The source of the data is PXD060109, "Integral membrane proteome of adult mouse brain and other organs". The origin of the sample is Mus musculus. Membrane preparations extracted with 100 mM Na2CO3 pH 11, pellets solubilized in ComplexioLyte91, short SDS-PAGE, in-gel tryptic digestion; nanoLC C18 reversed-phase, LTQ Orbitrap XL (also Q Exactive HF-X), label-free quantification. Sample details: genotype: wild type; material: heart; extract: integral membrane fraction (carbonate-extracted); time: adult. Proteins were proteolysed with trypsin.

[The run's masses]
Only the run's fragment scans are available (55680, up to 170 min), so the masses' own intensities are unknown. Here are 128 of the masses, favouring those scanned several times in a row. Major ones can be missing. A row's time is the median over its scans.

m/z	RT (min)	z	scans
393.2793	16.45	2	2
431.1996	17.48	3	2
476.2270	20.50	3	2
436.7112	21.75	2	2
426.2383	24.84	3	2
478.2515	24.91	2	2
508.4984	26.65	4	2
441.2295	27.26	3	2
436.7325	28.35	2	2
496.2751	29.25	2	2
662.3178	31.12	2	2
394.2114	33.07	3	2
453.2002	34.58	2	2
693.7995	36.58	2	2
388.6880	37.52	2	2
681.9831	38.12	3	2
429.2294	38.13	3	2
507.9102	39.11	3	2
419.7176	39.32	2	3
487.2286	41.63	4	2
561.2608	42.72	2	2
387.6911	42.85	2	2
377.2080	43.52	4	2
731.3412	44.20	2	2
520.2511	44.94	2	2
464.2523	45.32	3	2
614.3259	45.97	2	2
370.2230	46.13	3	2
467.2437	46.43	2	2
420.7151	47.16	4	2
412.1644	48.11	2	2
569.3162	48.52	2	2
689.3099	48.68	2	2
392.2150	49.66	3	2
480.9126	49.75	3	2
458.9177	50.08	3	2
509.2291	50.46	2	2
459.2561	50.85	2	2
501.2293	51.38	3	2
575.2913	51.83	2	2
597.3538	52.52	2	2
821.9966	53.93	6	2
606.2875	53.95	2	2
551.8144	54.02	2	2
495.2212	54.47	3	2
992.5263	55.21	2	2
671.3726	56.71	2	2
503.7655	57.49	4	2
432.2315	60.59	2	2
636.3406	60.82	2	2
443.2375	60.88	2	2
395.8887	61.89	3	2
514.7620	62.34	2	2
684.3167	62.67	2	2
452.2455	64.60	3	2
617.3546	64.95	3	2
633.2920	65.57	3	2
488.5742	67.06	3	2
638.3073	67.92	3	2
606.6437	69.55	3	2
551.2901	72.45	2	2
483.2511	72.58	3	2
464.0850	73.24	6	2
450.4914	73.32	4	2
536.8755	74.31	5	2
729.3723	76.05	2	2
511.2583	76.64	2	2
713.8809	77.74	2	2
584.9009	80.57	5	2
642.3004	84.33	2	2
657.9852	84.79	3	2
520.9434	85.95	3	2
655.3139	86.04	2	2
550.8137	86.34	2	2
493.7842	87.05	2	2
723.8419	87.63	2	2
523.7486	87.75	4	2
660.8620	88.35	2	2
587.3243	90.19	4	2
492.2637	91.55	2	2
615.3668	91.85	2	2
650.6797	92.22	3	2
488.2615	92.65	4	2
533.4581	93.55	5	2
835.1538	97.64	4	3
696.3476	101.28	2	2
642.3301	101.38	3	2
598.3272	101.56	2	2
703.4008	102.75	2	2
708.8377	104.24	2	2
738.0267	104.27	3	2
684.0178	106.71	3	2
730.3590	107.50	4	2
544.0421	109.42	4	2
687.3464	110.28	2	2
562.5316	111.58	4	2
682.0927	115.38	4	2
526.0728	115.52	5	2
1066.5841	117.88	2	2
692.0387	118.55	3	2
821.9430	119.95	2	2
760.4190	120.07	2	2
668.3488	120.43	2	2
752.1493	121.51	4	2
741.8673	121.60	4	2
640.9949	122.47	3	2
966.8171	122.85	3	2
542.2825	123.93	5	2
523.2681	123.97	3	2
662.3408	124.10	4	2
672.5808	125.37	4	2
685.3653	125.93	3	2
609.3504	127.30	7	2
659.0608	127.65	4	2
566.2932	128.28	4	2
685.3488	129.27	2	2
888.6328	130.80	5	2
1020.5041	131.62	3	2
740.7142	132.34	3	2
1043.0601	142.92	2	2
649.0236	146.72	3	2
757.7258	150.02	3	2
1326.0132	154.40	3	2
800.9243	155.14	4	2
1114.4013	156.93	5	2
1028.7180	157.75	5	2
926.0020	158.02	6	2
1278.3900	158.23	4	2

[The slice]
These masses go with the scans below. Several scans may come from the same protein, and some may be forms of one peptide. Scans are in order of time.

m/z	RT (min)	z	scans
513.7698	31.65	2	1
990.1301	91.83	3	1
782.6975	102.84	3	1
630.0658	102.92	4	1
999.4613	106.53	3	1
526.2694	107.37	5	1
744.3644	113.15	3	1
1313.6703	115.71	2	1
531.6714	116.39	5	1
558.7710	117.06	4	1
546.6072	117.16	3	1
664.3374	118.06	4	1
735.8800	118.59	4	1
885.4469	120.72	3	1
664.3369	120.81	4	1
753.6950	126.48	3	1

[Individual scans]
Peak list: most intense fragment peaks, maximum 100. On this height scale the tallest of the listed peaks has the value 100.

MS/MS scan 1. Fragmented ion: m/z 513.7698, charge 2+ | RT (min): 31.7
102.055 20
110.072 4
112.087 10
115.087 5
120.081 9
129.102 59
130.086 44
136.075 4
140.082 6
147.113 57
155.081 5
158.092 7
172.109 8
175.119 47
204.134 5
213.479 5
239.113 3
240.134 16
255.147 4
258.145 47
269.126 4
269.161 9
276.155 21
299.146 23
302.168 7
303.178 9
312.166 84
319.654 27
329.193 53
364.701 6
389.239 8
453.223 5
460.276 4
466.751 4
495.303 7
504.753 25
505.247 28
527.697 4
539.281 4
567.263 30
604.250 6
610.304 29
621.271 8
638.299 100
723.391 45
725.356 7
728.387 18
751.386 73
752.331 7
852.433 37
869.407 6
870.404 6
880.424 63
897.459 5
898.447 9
Possible identities:
* (+27.99)-NRPGNALEK | 0.85
From: Cytochrome b-c1 complex subunit 1, mitochondrial (Uqcrc1, Q9CZ13)
Ions assigned:
ion	m/z
immonium E	102.055
immonium R-NH3	112.087
y1-H2O	129.102
y1-NH3	130.086
y1	147.113
internal PG	155.081
y2-H2O	258.145
internal PGN	269.126
y2	276.155
b2	299.146
b6++	319.654
y7++	364.701
y3	389.239
b4	453.223
y4	460.276
b5	567.263
a6	610.304
b6-NH3	621.271
b6	638.299
a7	723.391
y7	728.387
b7	751.386
a8	852.433
b8	880.424

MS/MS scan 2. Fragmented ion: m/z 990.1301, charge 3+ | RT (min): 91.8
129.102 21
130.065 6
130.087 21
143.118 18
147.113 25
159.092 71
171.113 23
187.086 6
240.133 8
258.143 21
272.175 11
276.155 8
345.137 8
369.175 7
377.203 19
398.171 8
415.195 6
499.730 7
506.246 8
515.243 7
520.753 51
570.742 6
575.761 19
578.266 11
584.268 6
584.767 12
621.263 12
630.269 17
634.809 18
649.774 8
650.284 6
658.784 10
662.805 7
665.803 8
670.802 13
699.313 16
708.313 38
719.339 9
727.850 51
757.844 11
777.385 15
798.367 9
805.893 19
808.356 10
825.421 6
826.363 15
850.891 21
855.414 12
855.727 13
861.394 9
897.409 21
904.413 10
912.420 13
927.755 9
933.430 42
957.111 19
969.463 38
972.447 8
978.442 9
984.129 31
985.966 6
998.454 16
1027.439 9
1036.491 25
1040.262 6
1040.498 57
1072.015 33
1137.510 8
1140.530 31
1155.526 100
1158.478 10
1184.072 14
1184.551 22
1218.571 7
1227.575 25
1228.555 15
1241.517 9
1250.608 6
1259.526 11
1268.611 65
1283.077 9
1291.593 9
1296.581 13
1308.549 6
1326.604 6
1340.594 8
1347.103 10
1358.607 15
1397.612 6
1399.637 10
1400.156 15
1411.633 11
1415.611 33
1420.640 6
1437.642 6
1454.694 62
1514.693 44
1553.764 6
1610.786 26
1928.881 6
Possible identities:
* VASEQSSHATC(+57.02)TVGVWIDAGSRYETEK | 0.99
From: Cytochrome b-c1 complex subunit 1, mitochondrial (Uqcrc1, Q9CZ13)
Ions assigned:
ion	m/z
y1-H2O	129.102
y1-NH3	130.087
a2	143.118
y1	147.113
immonium W	159.092
b2	171.113
b3-H2O	240.133
b3	258.143
y2	276.155
b4-H2O	369.175
y3	377.203
internal WID	415.195
b10++	499.730
y4	506.246
b5	515.243
y9++	520.753
b11-H2O++	570.742
y10++	578.266
b6-H2O	584.268
b12-H2O++	621.263
b12++	630.269
y11++	634.809
b13-H2O++	670.802
b14-H2O++	699.313
b14++	708.313
y12-NH3++	719.339
y12++	727.850
b15++	757.844
y13++	777.385
y14++	805.893
b8-H2O	808.356
y6	825.421
b8	826.363
b16++	850.891
y15++	855.414
b9	897.409
y24+++	904.413
y25+++	933.430
y26+++	957.111
y8	969.463
p-H2O+++	984.129
y17++	985.966
b10	998.454
y18++	1036.491
y9	1040.498
y19++	1072.015
y10-H2O	1137.510
y20++	1140.530
y10	1155.526
b11	1158.478
y21++	1184.072
y22-H2O++	1218.571
y22++	1227.575
b12-H2O	1241.517
y11-H2O	1250.608
b12	1259.526
y11	1268.611
y23-NH3++	1283.077
y23++	1291.593
b24++	1296.581
b13-H2O	1340.594
b25++	1347.103
b13	1358.607
b14-H2O	1397.612
y25++	1399.637
b26++	1411.633
b14	1415.611
y12-NH3	1437.642
y12	1454.694
b15	1514.693
y13	1553.764
y14	1610.786
b18	1928.881

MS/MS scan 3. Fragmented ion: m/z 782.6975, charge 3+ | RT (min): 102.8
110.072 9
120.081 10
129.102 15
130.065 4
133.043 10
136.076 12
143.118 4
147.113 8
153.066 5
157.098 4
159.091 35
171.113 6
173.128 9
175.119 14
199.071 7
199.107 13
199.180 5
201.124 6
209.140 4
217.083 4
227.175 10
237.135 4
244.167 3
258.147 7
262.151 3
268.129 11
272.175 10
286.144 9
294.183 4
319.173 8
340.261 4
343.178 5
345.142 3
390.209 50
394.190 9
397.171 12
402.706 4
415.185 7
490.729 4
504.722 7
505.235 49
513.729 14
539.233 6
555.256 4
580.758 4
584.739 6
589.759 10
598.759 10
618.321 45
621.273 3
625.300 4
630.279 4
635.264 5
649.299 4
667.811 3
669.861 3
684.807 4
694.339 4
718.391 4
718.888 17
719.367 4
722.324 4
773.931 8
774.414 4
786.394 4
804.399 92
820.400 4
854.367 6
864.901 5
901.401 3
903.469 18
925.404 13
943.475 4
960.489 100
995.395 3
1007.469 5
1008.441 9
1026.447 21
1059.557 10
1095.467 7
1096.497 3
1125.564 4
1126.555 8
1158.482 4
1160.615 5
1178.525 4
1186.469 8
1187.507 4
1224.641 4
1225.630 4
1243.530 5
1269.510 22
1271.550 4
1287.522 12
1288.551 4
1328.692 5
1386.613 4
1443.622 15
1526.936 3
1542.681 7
Possible identities:
* (+27.99)-VASEQSSHATC(+57.02)TVGVWIDAGSR | 0.75
* VAS(+27.99)EQSSHATC(+57.02)TVGVWIDAGSR | 0.10
From: Cytochrome b-c1 complex subunit 1, mitochondrial (Uqcrc1, Q9CZ13)
Ions assigned, assuming the first:
ion	m/z
immonium H	110.072
internal VG-CO	129.102
immonium C(cam)	133.043
internal VG	157.098
immonium W	159.091
a2	171.113
internal TV-CO	173.128
y1	175.119
internal SE-H2O	199.071
b2	199.107
internal TV	201.124
internal SE	217.083
a3	258.147
y2	262.151
b3-H2O	268.129
b3	286.144
y3	319.173
internal GVW	343.178
internal SEQ	345.142
y4	390.209
y7-NH3++	394.190
b4-H2O	397.171
y7++	402.706
b4	415.185
b10-H2O++	504.722
y5	505.235
b10++	513.729
b11-H2O++	584.739
y6	618.321
b6	630.279
b12-H2O++	635.264
b13-H2O++	684.807
b14++	722.324
y7-H2O	786.394
y7	804.399
b8	854.367
b16++	864.901
y8	903.469
b9	925.404
y9-NH3	943.475
y9	960.489
b10-H2O	1008.441
b10	1026.447
y10	1059.557
a11	1158.482
y11	1160.615
b11	1186.469
b12-H2O	1269.510
b12	1287.522
b13	1386.613
b14	1443.622
b15	1542.681

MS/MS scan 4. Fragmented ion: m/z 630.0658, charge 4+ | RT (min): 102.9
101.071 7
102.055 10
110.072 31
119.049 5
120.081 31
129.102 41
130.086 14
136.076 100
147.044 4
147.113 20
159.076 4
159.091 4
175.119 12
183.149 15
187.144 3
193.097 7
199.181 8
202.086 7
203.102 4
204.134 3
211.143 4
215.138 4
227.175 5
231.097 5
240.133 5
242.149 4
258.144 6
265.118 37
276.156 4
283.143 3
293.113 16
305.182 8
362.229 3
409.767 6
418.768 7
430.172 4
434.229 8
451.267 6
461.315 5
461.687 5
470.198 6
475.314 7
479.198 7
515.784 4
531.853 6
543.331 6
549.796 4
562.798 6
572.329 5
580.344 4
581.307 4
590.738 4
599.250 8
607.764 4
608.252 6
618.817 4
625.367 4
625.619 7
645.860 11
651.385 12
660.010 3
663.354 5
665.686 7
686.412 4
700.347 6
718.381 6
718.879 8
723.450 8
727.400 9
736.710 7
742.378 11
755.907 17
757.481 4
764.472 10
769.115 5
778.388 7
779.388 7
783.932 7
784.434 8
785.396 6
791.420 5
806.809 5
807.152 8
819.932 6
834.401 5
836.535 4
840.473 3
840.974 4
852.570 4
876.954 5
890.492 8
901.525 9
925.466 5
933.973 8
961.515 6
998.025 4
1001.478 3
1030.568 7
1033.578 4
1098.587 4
Possible identities:
* YETEKNNGAGYFLEHLAFKGTK | 0.99
From: Cytochrome b-c1 complex subunit 1, mitochondrial (Uqcrc1, Q9CZ13)
Ions assigned:
ion	m/z
immonium E	102.055
immonium H	110.072
immonium F	120.081
y1-H2O	129.102
y1-NH3	130.086
immonium Y	136.076
y1	147.113
internal GT	159.076
internal ET-CO	203.102
internal ET	231.097
internal EK-H2O	240.133
internal EK	258.144
a2	265.118
b2	293.113
y3	305.182
y8++	451.267
y9++	515.784
y10++	572.329
y5	580.344
y11++	645.860
y6	651.385
y18+++	665.686
y12-H2O++	718.381
y12-NH3++	718.879
y12++	727.400
y20+++	742.378
y13++	755.907
y7	764.472
y21+++	785.396
y14++	791.420
y15++	819.932
y16++	876.954
y8	901.525
y17-NH3++	925.466
y17++	933.973
y18++	998.025
y9	1030.568

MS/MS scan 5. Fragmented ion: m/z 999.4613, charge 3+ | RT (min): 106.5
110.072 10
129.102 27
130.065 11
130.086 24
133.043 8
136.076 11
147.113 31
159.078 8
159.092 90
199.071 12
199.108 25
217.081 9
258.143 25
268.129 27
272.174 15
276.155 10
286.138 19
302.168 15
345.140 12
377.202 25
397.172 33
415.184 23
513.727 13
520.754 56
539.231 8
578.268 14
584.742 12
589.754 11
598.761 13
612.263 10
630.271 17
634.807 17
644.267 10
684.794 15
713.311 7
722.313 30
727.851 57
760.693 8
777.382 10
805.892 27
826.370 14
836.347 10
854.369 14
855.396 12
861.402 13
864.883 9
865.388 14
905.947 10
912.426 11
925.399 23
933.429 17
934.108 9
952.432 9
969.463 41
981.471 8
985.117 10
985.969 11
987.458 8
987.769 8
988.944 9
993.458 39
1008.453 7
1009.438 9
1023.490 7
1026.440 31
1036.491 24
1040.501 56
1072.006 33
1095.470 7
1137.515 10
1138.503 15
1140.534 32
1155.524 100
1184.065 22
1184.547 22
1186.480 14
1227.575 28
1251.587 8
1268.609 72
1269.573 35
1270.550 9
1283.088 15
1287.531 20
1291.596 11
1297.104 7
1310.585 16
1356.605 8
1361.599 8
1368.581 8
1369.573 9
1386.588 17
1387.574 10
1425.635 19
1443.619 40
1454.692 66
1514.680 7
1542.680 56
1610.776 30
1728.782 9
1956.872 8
Possible identities:
* (+27.99)-VASEQSSHATC(+57.02)TVGVWIDAGSRYETEK | 0.30
* VAS(+27.99)EQSSHATC(+57.02)TVGVWIDAGSRYETEK | 0.20
From: Cytochrome b-c1 complex subunit 1, mitochondrial (Uqcrc1, Q9CZ13), if the peptide is right
Ions assigned, assuming the first:
ion	m/z
immonium H	110.072
y1-H2O	129.102
y1-NH3	130.086
immonium C(cam)	133.043
immonium Y	136.076
y1	147.113
internal AS	159.078
immonium W	159.092
internal SE-H2O	199.071
b2	199.108
internal SE	217.081
a3	258.143
b3-H2O	268.129
y2	276.155
b3	286.138
internal SEQ	345.140
y3	377.202
b4-H2O	397.172
b4	415.184
b10++	513.727
y9++	520.754
y10++	578.268
b11-H2O++	584.742
b6-H2O	612.263
b6	630.271
y11++	634.807
b12++	644.267
b13-H2O++	684.794
b14-H2O++	713.311
b14++	722.313
y12++	727.851
y13++	777.382
y14++	805.892
a8	826.370
b8-H2O	836.347
b8	854.369
b16++	864.883
b16++ iso1	865.388
y16++	905.947
b9	925.399
y25+++	933.429
y8-NH3	952.432
y8	969.463
y17++	985.969
p-H2O+++	993.458
b10	1026.440
y18++	1036.491
y9	1040.501
y19++	1072.006
y10-H2O	1137.515
y10-NH3	1138.503
y20++	1140.534
y10	1155.524
y21++	1184.065
b11	1186.480
y22++	1227.575
y11-NH3	1251.587
y11	1268.609
y23-NH3++	1283.088
b12	1287.531
y23++	1291.596
b24++	1310.585
b13-H2O	1368.581
b13-NH3	1369.573
b13	1386.588
b26++	1425.635
b14	1443.619
y12	1454.692
a15	1514.680
b15	1542.680
y14	1610.776
b16	1728.782
b18	1956.872

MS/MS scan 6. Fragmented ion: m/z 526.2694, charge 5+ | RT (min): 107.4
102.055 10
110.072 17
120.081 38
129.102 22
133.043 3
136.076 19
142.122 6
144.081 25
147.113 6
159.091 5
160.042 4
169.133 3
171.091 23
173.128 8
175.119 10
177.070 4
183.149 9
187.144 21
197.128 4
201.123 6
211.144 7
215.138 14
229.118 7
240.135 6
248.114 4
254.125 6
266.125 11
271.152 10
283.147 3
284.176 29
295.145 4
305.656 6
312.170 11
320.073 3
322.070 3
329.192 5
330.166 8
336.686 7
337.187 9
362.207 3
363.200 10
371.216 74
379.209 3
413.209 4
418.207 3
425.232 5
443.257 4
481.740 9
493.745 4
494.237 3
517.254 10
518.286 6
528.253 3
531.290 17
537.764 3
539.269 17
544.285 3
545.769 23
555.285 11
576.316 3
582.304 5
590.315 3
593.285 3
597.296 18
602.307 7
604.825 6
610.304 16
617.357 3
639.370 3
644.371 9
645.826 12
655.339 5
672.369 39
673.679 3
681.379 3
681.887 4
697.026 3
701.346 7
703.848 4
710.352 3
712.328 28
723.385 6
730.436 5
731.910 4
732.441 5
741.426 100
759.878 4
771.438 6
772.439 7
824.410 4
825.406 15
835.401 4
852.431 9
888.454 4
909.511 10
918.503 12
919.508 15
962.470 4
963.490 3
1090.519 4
Possible identities:
* NRPGNALEKEVESIGAHLN(+0.98)AYSTR | 0.99
From: Cytochrome b-c1 complex subunit 1, mitochondrial (Uqcrc1, Q9CZ13)
Ions assigned:
ion	m/z
immonium E	102.055
immonium H	110.072
immonium Y	136.076
y1	175.119
b2-NH3	254.125
internal GAH	266.125
b2	271.152
b6++	305.656
internal ESI	330.166
y3	363.200
internal IGAH	379.209
y7++	413.209
b8-NH3++	418.207
b4	425.232
y8++	481.740
y9++	517.254
b5	539.269
y10++	545.769
b10++	555.285
b6-NH3	593.285
y5	597.296
y11++	602.307
b11++	604.825
b6	610.304
y12++	645.826
y19+++	697.026
b20+++	701.346
b13-H2O++	703.848
y13++	710.352
y6	712.328
b7	723.385
y14++	759.878
y15++	824.410
y7	825.406
b8-NH3	835.401
b8	852.431
y16++	888.454
y8	962.470
b9-NH3	963.490
y10	1090.519

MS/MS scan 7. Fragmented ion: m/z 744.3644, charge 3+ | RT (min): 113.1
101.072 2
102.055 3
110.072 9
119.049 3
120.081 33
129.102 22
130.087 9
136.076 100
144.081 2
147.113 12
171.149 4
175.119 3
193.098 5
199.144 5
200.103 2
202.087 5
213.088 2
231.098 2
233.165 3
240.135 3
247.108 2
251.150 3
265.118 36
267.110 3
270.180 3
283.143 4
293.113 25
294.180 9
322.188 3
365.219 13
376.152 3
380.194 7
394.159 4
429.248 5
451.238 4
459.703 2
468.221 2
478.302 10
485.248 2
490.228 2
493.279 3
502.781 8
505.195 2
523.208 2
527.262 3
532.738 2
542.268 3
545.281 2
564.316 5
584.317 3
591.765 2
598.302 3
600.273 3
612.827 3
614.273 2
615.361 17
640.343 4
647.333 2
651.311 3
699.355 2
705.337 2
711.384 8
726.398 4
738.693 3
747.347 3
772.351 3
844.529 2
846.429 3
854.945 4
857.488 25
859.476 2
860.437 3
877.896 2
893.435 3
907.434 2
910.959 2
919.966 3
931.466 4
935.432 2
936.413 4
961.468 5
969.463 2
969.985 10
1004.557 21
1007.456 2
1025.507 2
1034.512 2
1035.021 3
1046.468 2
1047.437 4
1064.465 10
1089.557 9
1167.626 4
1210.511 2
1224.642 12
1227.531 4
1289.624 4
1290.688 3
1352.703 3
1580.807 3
Relative to scan 4, this peptide measures about 286.16 Da lighter. The peaks in common include scan 4's b2 and y1. Moved by the same mass, divided by the ion's charge: scan 4's y5 to 294.180 (y2 here), y6 to 365.219 (y3 here), y7 to 478.302 (y4 here), y8 to 615.361 (y5 here), y10++ to 429.248 (y7++ here).
Possible identities:
* YETEKNNGAGYFLEHLAFK | 0.99
From: Cytochrome b-c1 complex subunit 1, mitochondrial (Uqcrc1, Q9CZ13)
Ions assigned:
ion	m/z
immonium E	102.055
immonium H	110.072
immonium F	120.081
y1-H2O	129.102
y1-NH3	130.087
immonium Y	136.076
y1	147.113
internal ET-H2O	213.088
internal ET	231.098
internal HL	251.150
a2	265.118
internal EH	267.110
b2	293.113
y2	294.180
internal HLA	322.188
y3	365.219
b3-H2O	376.152
internal LEH	380.194
b3	394.159
y7++	429.248
b8-H2O++	459.703
y4	478.302
internal LEHL	493.279
y8++	502.781
b4-H2O	505.195
b4	523.208
internal FLEH	527.262
b10++	532.738
y9++	584.317
y10++	612.827
b11++	614.273
y5	615.361
y6-H2O	726.398
p-NH3+++	738.693
y15-NH3++	846.429
y15++	854.945
y7	857.488
y16-NH3++	910.959
b8	936.413
y17-NH3++	961.468
b17++	969.463
y17++	969.985
y8	1004.557
b9	1007.456
y18-H2O++	1025.507
y18++	1034.512
y18++ iso1	1035.021
b10-H2O	1046.468
b10-NH3	1047.437
b10	1064.465
y9	1167.626
b11-NH3	1210.511
y10	1224.642
b11	1227.531
y12	1352.703

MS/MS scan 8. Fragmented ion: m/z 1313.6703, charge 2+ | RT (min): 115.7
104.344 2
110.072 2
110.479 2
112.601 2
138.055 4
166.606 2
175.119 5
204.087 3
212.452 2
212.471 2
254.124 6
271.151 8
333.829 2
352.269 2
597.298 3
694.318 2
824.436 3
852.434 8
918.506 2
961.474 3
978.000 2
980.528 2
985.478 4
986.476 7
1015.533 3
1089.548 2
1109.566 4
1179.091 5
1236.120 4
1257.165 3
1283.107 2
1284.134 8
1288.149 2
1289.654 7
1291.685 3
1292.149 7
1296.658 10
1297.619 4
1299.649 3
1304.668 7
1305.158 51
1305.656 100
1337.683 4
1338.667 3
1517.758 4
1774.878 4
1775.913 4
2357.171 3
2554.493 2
Relative to scan 6, this peptide measures about 0.98 Da lighter. Shared peaks include that scan's b2, b8, y1 and y5. Shifted by that mass: that scan's y7 to 824.436, y8 to 961.474, y10 to 1089.548.
Possible identities:
* NRPGNALEKEVESIGAHLNAYSTR | 0.90
From: Cytochrome b-c1 complex subunit 1, mitochondrial (Uqcrc1, Q9CZ13)
Ions assigned:
ion	m/z
immonium H	110.072
y1	175.119
b2-NH3	254.124
b2	271.151
y5	597.298
y6-NH3	694.318
y7	824.436
b8	852.434
y8	961.474
b9	980.528
b19++	1015.533
y10	1089.548
b10	1109.566
y12	1289.654
p-H2O++	1304.668
p-NH3++	1305.158
p-NH3++ iso1	1305.656
b12	1337.683
y14	1517.758
y16	1774.878

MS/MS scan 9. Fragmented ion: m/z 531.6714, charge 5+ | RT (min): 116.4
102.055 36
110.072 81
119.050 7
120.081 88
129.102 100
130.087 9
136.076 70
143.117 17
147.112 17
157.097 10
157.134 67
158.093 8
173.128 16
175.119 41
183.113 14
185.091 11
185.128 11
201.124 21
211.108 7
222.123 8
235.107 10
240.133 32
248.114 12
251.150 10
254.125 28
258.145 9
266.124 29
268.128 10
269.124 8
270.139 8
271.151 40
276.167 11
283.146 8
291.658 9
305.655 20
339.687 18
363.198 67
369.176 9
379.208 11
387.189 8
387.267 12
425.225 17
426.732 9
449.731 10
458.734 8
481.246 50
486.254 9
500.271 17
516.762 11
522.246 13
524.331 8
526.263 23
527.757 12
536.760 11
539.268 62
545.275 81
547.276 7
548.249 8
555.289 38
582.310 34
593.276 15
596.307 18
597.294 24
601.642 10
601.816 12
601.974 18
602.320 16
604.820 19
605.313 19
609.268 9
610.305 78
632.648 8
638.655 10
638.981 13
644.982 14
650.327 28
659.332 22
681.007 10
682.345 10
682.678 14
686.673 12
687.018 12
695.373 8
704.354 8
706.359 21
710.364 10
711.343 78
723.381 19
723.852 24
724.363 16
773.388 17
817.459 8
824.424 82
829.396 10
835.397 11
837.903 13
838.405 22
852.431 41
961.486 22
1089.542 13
Compared with scan 8, this peptide measures about 27.99 Da heavier. The peaks in common include that scan's b2, b8, y1, y5, y7, y8 and y10.
Possible identities:
* NRPGNALEKEVES(+27.99)IGAHLNAYSTR | 0.90
From: Cytochrome b-c1 complex subunit 1, mitochondrial (Uqcrc1, Q9CZ13)
Ions assigned:
ion	m/z
immonium E	102.055
immonium H	110.072
immonium Y	136.076
internal AL-CO	157.134
y1-NH3	158.093
y1	175.119
internal AL	185.128
internal AY	235.107
internal EK-H2O	240.133
internal HL	251.150
b2-NH3	254.125
internal EK	258.145
internal GAH	266.124
internal PGN	269.124
b5++	270.139
b2	271.151
y2	276.167
b6++	305.655
y3	363.198
internal EKE-H2O	369.176
internal IGAH	379.208
internal EKE	387.189
b4	425.225
y8++	481.246
internal EKEV	486.254
internal LEKE	500.271
y9++	516.762
b5-NH3	522.246
y4	526.263
y10-NH3++	536.760
b5	539.268
y10++	545.275
b10++	555.289
a6	582.310
b6-NH3	593.276
b11-NH3++	596.307
y5	597.294
y16+++	601.642
y11++	601.816
y16+++ iso1	601.974
y11++ iso1	602.320
b11++	604.820
b6	610.305
y12-H2O++	650.327
y12++	659.332
y18+++	682.345
y18+++ iso1	682.678
b19+++	686.673
b7-NH3	706.359
b20+++	710.364
y6	711.343
b7	723.381
y13++	723.852
y14++	773.388
y7	824.424
y15-NH3++	829.396
b8-NH3	835.397
y15++	837.903
y15++ iso1	838.405
b8	852.431
y8	961.486
y10	1089.542

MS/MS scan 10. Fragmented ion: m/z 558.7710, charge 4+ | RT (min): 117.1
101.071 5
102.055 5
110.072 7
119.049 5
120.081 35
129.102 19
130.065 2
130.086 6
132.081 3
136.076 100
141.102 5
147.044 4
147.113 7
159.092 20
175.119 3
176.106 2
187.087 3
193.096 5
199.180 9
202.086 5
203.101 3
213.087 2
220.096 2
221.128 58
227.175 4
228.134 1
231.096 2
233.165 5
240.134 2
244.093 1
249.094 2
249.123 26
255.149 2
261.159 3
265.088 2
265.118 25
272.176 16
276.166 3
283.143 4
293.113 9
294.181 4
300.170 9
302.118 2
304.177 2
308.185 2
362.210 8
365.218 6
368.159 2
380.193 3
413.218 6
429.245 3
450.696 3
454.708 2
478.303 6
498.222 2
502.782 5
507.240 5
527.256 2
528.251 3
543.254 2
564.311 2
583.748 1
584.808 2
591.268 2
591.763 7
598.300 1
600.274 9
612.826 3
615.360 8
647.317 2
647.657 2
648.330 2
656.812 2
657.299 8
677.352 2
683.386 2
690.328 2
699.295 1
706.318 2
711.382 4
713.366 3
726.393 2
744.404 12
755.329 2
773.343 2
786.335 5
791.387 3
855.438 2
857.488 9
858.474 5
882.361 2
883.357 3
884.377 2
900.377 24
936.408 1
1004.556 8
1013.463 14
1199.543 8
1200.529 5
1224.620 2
Against scan 7, the neutral mass is about 0.98 Da heavier. Recurring here: scan 7's y3, y4, y5, y7, y7++, y8, y8++ and y10++. Shifted by that mass, divided by the ion's charge: that scan's y15++ to 855.438.
Possible identities:
* YETEKNN(+0.98)GAGYFLEHLAFK | 0.75
* YETEKN(+0.98)NGAGYFLEHLAFK | 0.20
From: Cytochrome b-c1 complex subunit 1, mitochondrial (Uqcrc1, Q9CZ13)
Ions assigned, assuming the first:
ion	m/z
immonium E	102.055
immonium H	110.072
immonium F	120.081
y1-H2O	129.102
y1-NH3	130.086
immonium Y	136.076
y1	147.113
internal N(+0.98)GA	244.093
a2	265.118
b2	293.113
y2	294.181
y5++	308.185
y3	365.218
internal GYF	368.159
internal LEH	380.193
y7++	429.245
y4	478.303
y8++	502.782
y10++	612.826
y5	615.360
y17+++	647.317
y17+++ iso1	647.657
y6-H2O	726.393
y6	744.404
y14++	791.387
y15++	855.438
y7	857.488
y8	1004.556

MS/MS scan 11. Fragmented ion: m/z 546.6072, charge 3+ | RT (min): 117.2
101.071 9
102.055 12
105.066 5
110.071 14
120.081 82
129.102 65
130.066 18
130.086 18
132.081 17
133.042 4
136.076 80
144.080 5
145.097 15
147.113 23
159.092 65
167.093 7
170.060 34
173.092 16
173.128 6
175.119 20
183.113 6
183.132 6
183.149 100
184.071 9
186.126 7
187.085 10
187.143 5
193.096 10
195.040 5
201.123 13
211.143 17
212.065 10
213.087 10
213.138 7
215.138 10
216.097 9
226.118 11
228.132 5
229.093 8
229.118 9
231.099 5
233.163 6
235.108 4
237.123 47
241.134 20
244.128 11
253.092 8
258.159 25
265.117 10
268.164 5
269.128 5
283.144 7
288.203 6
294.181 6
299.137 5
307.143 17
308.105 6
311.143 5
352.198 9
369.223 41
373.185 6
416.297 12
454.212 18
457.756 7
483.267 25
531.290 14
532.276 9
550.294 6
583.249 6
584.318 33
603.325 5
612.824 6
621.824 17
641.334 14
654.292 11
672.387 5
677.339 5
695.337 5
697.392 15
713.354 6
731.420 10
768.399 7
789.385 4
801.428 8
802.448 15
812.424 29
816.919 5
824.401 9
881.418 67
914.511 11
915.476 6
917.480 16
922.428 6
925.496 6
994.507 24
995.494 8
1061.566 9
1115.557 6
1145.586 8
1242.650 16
Possible identities:
* NNGAGYFLEH(+57.02)LAFK | 0.70
From: Cytochrome b-c1 complex subunit 1, mitochondrial (Uqcrc1, Q9CZ13), if the peptide is right
Ions assigned:
ion	m/z
immonium E	102.055
immonium H	110.071
immonium F	120.081
y1-H2O	129.102
y1-NH3	130.086
immonium Y	136.076
y1	147.113
y3++	183.113
b2-NH3	212.065
b2	229.093
y2	294.181
y7++	457.756
y8++	531.290
internal LEH(+57.02)L	550.294
y9++	612.824
y10++	641.334
y5	672.387
y6	801.428
y7	914.511
y8	1061.566

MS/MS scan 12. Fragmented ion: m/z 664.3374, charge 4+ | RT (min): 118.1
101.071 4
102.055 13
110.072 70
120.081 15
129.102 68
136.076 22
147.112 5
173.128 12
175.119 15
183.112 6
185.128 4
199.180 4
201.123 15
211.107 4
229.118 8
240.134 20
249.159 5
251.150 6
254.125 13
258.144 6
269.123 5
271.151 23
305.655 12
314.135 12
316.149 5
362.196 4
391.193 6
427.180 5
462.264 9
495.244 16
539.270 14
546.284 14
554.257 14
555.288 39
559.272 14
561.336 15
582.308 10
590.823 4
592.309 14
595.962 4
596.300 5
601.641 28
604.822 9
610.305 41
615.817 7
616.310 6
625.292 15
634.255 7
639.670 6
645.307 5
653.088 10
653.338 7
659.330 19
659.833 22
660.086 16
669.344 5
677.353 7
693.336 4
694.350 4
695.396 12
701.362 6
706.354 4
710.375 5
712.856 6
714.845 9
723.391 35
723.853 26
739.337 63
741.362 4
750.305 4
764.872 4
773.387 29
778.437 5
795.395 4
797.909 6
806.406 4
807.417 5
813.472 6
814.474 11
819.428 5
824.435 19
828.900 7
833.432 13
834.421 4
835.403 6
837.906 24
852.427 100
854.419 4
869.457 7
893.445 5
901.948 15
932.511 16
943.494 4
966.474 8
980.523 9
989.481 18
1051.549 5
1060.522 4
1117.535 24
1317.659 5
The same neutral mass as scan 9, at another charge, but 2 min later. A modification may sit on another residue here, which would move the fragments between the two sites. The peaks in common include that scan's b8, b10++, b11++, y1, y12++, y13++, y14++ and y15++.
Possible identities:
* NRPGNALEKEVESIGAHLNAYS(+27.99)TR | 0.55
* NRPGNALEKEVESIGAHLNAYST(+27.99)R | 0.30
From: Cytochrome b-c1 complex subunit 1, mitochondrial (Uqcrc1, Q9CZ13)
Ions assigned, assuming the first:
ion	m/z
immonium E	102.055
immonium H	110.072
immonium Y	136.076
internal SI-CO	173.128
y1	175.119
internal SI-H2O	183.112
internal AL	185.128
internal SI	201.123
internal EV-H2O	211.107
internal EV	229.118
internal EK-H2O	240.134
internal HL	251.150
b2-NH3	254.125
internal EK	258.144
y4-NH3++	269.123
b2	271.151
b6++	305.655
internal VES	316.149
b7++	362.196
y3	391.193
y8++	495.244
b5	539.270
b10-H2O++	546.284
y4	554.257
b10++	555.288
y10++	559.272
a6	582.308
b11-NH3++	596.300
b17+++	601.641
b11++	604.822
b6	610.305
y11++	615.817
y5	625.292
y12++	659.330
p-H2O++++	659.833
p-NH3++++	660.086
b12++	669.344
b19+++	677.353
a7	695.396
b7-NH3	706.354
b13++	712.856
y13-H2O++	714.845
b7	723.391
y13++	723.853
y6	739.337
y14-NH3++	764.872
y14++	773.387
y22+++	795.395
b15++	797.909
b16-H2O++	824.435
y15-H2O++	828.900
b16++	833.432
b8-H2O	834.421
b8-NH3	835.403
y15++	837.906
b8	852.427
b17-NH3++	893.445
b17++	901.948
y17++	966.474
b9	980.523
y8	989.481
y9	1060.522
y10	1117.535
y12	1317.659

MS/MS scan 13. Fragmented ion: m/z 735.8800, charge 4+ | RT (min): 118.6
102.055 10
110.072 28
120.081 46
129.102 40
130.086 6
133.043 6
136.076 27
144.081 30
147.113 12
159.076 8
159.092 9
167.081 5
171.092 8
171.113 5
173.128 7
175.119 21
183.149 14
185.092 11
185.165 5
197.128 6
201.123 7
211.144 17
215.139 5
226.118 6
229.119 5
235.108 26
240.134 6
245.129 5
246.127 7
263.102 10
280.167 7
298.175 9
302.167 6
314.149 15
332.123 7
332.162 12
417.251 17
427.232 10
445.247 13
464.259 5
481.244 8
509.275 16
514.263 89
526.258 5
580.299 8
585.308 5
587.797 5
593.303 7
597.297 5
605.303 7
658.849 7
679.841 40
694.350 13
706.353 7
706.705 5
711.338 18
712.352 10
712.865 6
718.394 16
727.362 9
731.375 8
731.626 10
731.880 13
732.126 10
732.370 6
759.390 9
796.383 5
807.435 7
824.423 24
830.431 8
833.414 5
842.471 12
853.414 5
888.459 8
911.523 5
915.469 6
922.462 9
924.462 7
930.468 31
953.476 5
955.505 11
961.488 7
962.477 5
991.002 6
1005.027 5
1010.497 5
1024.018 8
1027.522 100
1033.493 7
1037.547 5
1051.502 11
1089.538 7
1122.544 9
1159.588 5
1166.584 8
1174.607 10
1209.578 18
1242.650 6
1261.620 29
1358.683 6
Against scan 9, the neutral mass is about 286.17 Da heavier. Recurring here: scan 9's y1, y4, y5, y6, y7, y8, y8++ and y10.
Possible identities:
* GTK(+27.99)NRPGNALEKEVESIGAHLNAYSTR | 0.60
* (+27.99)-GTKNRPGNALEKEVESIGAHLNAYSTR | 0.15
* GT(+27.99)KNRPGNALEKEVESIGAHLNAYSTR | 0.10
From: Cytochrome b-c1 complex subunit 1, mitochondrial (Uqcrc1, Q9CZ13)
Ions assigned, assuming the first:
ion	m/z
immonium E	102.055
immonium H	110.072
immonium Y	136.076
b2	159.076
y1	175.119
y8++	481.244
y4	526.258
b16+++	580.299
b5	585.308
y11-NH3++	593.303
y5	597.297
b20+++	706.353
y6	711.338
p-H2O++++	731.375
p-NH3++++	731.626
p-NH3++++ iso1	731.880
p-NH3++++ iso2	732.126
p-NH3++++ iso3	732.370
y14++	759.390
y7	824.423
b8	853.414
b9	924.462
y8	961.488
b10	1037.547
y10	1089.538
b11	1166.584

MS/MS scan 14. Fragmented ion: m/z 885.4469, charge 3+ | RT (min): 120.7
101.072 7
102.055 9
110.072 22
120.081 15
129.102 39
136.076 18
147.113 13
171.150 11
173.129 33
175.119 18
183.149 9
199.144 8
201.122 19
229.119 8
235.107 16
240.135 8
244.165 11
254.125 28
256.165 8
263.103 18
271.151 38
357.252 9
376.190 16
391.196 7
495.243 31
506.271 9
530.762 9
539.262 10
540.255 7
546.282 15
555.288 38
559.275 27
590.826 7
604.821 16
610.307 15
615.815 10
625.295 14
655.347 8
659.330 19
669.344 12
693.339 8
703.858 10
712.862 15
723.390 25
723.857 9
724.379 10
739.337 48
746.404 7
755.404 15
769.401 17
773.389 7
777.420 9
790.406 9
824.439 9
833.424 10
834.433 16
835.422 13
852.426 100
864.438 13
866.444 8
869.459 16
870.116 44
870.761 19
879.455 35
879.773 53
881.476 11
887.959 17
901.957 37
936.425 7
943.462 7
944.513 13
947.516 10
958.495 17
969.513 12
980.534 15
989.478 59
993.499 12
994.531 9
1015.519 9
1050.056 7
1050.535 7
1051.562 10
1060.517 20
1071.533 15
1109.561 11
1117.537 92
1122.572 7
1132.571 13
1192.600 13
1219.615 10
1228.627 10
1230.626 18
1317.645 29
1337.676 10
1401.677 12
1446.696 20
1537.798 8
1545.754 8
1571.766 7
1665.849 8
The same neutral mass as scan 9, at another charge, but 4 min later. A modification may sit on another residue here, which would move the fragments between the two sites. Shared peaks include that scan's b7, b8, b10++, b11++, y1, y12++, y13++ and y14++.
Possible identities:
* NRPGNALEKEVESIGAHLNAYS(+27.99)TR | 0.55
* NRPGNALEKEVESIGAHLNAYST(+27.99)R | 0.30
From: Cytochrome b-c1 complex subunit 1, mitochondrial (Uqcrc1, Q9CZ13)
Ions assigned, assuming the first:
ion	m/z
immonium E	102.055
immonium H	110.072
immonium Y	136.076
internal SI-CO	173.129
y1	175.119
internal SI	201.122
internal EV	229.119
internal AY	235.107
b2-NH3	254.125
b2	271.151
y3	391.196
y8++	495.243
y9++	530.762
b5	539.262
b10-H2O++	546.282
b10++	555.288
y10++	559.275
b11++	604.821
b6	610.307
y11++	615.815
y5	625.295
y12++	659.330
b12++	669.344
b13-H2O++	703.858
b13++	712.862
b7	723.390
y13++	723.857
y6	739.337
b14++	769.401
y14++	773.389
b16-H2O++	824.439
b16++	833.424
b8-H2O	834.433
b8	852.426
p-H2O+++	879.455
p-NH3+++	879.773
b17++	901.957
b18++	958.495
b9	980.534
y8	989.478
b19++	1015.519
y9	1060.517
b10	1109.561
y10	1117.537
b21++	1132.571
y22++	1192.600
y11	1230.626
y12	1317.645
b12	1337.676
y13	1446.696
b14	1537.798
y14	1545.754
b16	1665.849

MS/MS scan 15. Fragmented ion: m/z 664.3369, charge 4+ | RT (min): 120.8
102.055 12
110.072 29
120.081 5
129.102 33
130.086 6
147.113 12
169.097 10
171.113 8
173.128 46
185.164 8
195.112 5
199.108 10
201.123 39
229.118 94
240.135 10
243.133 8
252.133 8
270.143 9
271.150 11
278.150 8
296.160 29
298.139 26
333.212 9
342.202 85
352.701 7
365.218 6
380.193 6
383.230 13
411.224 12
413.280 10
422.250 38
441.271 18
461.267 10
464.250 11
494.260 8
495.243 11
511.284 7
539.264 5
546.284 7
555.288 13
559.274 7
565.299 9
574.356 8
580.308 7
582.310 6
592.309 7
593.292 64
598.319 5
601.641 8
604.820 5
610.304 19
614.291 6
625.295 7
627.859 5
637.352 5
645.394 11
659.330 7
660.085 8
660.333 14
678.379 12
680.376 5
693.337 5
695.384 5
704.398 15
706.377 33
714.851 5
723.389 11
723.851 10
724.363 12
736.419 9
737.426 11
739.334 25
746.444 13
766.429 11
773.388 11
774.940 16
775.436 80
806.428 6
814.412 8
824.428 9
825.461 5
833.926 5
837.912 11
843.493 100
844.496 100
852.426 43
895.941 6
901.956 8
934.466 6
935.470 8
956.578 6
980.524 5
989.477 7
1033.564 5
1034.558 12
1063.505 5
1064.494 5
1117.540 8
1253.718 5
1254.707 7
Same neutral mass as scan 9, in a different charge state, but 4 min later. A modification may sit on another residue here, which would move the fragments between the two sites. Shared peaks include that scan's b7, b8, b10++, b11++, y12++, y13++, y14++ and y15++.
Possible identities:
* NRPGNALEKEVESIGAHLNAYS(+27.99)TR | 0.55
* NRPGNALEKEVESIGAHLNAYST(+27.99)R | 0.30
From: Cytochrome b-c1 complex subunit 1, mitochondrial (Uqcrc1, Q9CZ13)
Ions assigned, assuming the first:
ion	m/z
immonium E	102.055
immonium H	110.072
b5++	270.143
b2	271.150
y8++	495.243
b5	539.264
b10-H2O++	546.284
b10++	555.288
y10++	559.274
a6	582.310
b17+++	601.641
b11++	604.820
b6	610.304
y5	625.295
y12++	659.330
p-NH3++++	660.085
b12-H2O++	660.333
y13-H2O++	714.851
b7	723.389
y13++	723.851
y6	739.334
y14++	773.388
b16-H2O++	824.428
y15++	837.912
b8	852.426
b17++	901.956
b9	980.524
y8	989.477
y10	1117.540

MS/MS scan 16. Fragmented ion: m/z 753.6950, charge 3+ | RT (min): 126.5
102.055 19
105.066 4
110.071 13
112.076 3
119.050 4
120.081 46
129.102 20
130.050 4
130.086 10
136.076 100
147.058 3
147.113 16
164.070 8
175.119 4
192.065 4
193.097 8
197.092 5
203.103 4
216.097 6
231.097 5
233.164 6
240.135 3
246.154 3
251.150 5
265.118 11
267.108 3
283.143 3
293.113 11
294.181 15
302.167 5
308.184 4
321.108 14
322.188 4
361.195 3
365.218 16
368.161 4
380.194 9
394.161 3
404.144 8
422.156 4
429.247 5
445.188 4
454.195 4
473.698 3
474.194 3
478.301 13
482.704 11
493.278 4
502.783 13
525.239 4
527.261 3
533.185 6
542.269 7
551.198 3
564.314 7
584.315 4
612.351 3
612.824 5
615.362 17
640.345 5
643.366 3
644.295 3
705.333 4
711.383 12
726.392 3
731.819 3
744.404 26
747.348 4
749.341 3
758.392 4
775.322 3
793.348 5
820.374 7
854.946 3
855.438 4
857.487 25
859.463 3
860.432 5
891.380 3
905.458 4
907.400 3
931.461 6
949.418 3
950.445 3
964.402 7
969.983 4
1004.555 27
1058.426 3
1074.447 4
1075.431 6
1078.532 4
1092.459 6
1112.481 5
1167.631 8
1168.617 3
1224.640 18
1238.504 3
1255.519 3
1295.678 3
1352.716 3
Against scan 7, the neutral mass is about 27.99 Da heavier. Recurring here: scan 7's y8, y8++, y9, y9++, y10, y10++, y15++ and y17++. Shifted by that mass: that scan's b2 to 321.108, b3 to 422.156, b4 to 551.198, b8 to 964.402, b10 to 1092.459.
Possible identities:
* (+27.99)-YETEKNNGAGYFLEHLAFK | 0.85
From: Cytochrome b-c1 complex subunit 1, mitochondrial (Uqcrc1, Q9CZ13)
Ions assigned:
ion	m/z
immonium E	102.055
immonium H	110.071
immonium F	120.081
y1-H2O	129.102
y1-NH3	130.086
immonium Y	136.076
y1	147.113
a1	164.070
b1	192.065
internal ET-CO	203.103
internal ET	231.097
internal HL	251.150
internal EH	267.108
a2	293.113
y2	294.181
y5++	308.184
b2	321.108
internal HLA	322.188
y3	365.218
internal GYF	368.161
internal LEH	380.194
a3	394.161
b3-H2O	404.144
b3	422.156
y7++	429.247
b7-H2O++	445.188
b7++	454.195
b8-H2O++	473.698
b8-NH3++	474.194
y4	478.301
b8++	482.704
internal LEHL	493.278
y8++	502.783
internal FLEH	527.261
b4-H2O	533.185
b4	551.198
y9++	584.315
y10++	612.824
y5	615.362
y6-H2O	726.392
y6	744.404
b13-H2O++	749.341
b6-H2O	775.322
y15++	854.946
y7	857.487
b8	964.402
y17++	969.983
y8	1004.555
b10-H2O	1074.447
b10-NH3	1075.431
b10	1092.459
y9	1167.631
y10	1224.640
b11-NH3	1238.504
b11	1255.519
y11	1295.678

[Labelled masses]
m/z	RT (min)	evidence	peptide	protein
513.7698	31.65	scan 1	(+27.99)-NRPGNALEK	Uqcrc1
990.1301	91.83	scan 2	VASEQSSHATC(+57.02)TVGVWIDAGSRYETEK	Uqcrc1
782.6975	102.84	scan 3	(+27.99)-VASEQSSHATC(+57.02)TVGVWIDAGSR (site uncertain)	Uqcrc1
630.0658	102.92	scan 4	YETEKNNGAGYFLEHLAFKGTK	Uqcrc1
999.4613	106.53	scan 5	(+27.99)-VASEQSSHATC(+57.02)TVGVWIDAGSRYETEK (only a guess)	Uqcrc1, if the peptide is right
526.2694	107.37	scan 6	NRPGNALEKEVESIGAHLN(+0.98)AYSTR	Uqcrc1
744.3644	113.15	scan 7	YETEKNNGAGYFLEHLAFK	Uqcrc1
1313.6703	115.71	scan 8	NRPGNALEKEVESIGAHLNAYSTR	Uqcrc1
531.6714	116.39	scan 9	NRPGNALEKEVES(+27.99)IGAHLNAYSTR	Uqcrc1
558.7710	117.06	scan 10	YETEKNN(+0.98)GAGYFLEHLAFK (site uncertain)	Uqcrc1
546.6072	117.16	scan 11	NNGAGYFLEH(+57.02)LAFK (uncertain)	Uqcrc1, if the peptide is right
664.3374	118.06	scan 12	NRPGNALEKEVESIGAHLNAYS(+27.99)TR (site uncertain)	Uqcrc1
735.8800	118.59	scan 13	GTK(+27.99)NRPGNALEKEVESIGAHLNAYSTR (site uncertain)	Uqcrc1
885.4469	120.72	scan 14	NRPGNALEKEVESIGAHLNAYS(+27.99)TR (site uncertain)	Uqcrc1
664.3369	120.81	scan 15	NRPGNALEKEVESIGAHLNAYS(+27.99)TR (site uncertain)	Uqcrc1
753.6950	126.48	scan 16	(+27.99)-YETEKNNGAGYFLEHLAFK	Uqcrc1

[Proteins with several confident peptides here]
- Scans 1, 2, 3, 4, 6, 7, 8, 9, 10, 12, 13, 14, 15 and 16: 7 peptides of Cytochrome b-c1 complex subunit 1, mitochondrial (Uqcrc1, Q9CZ13). These scans cover residues 59-126 of its 480 residues. Scans 5 and 11 may belong here too.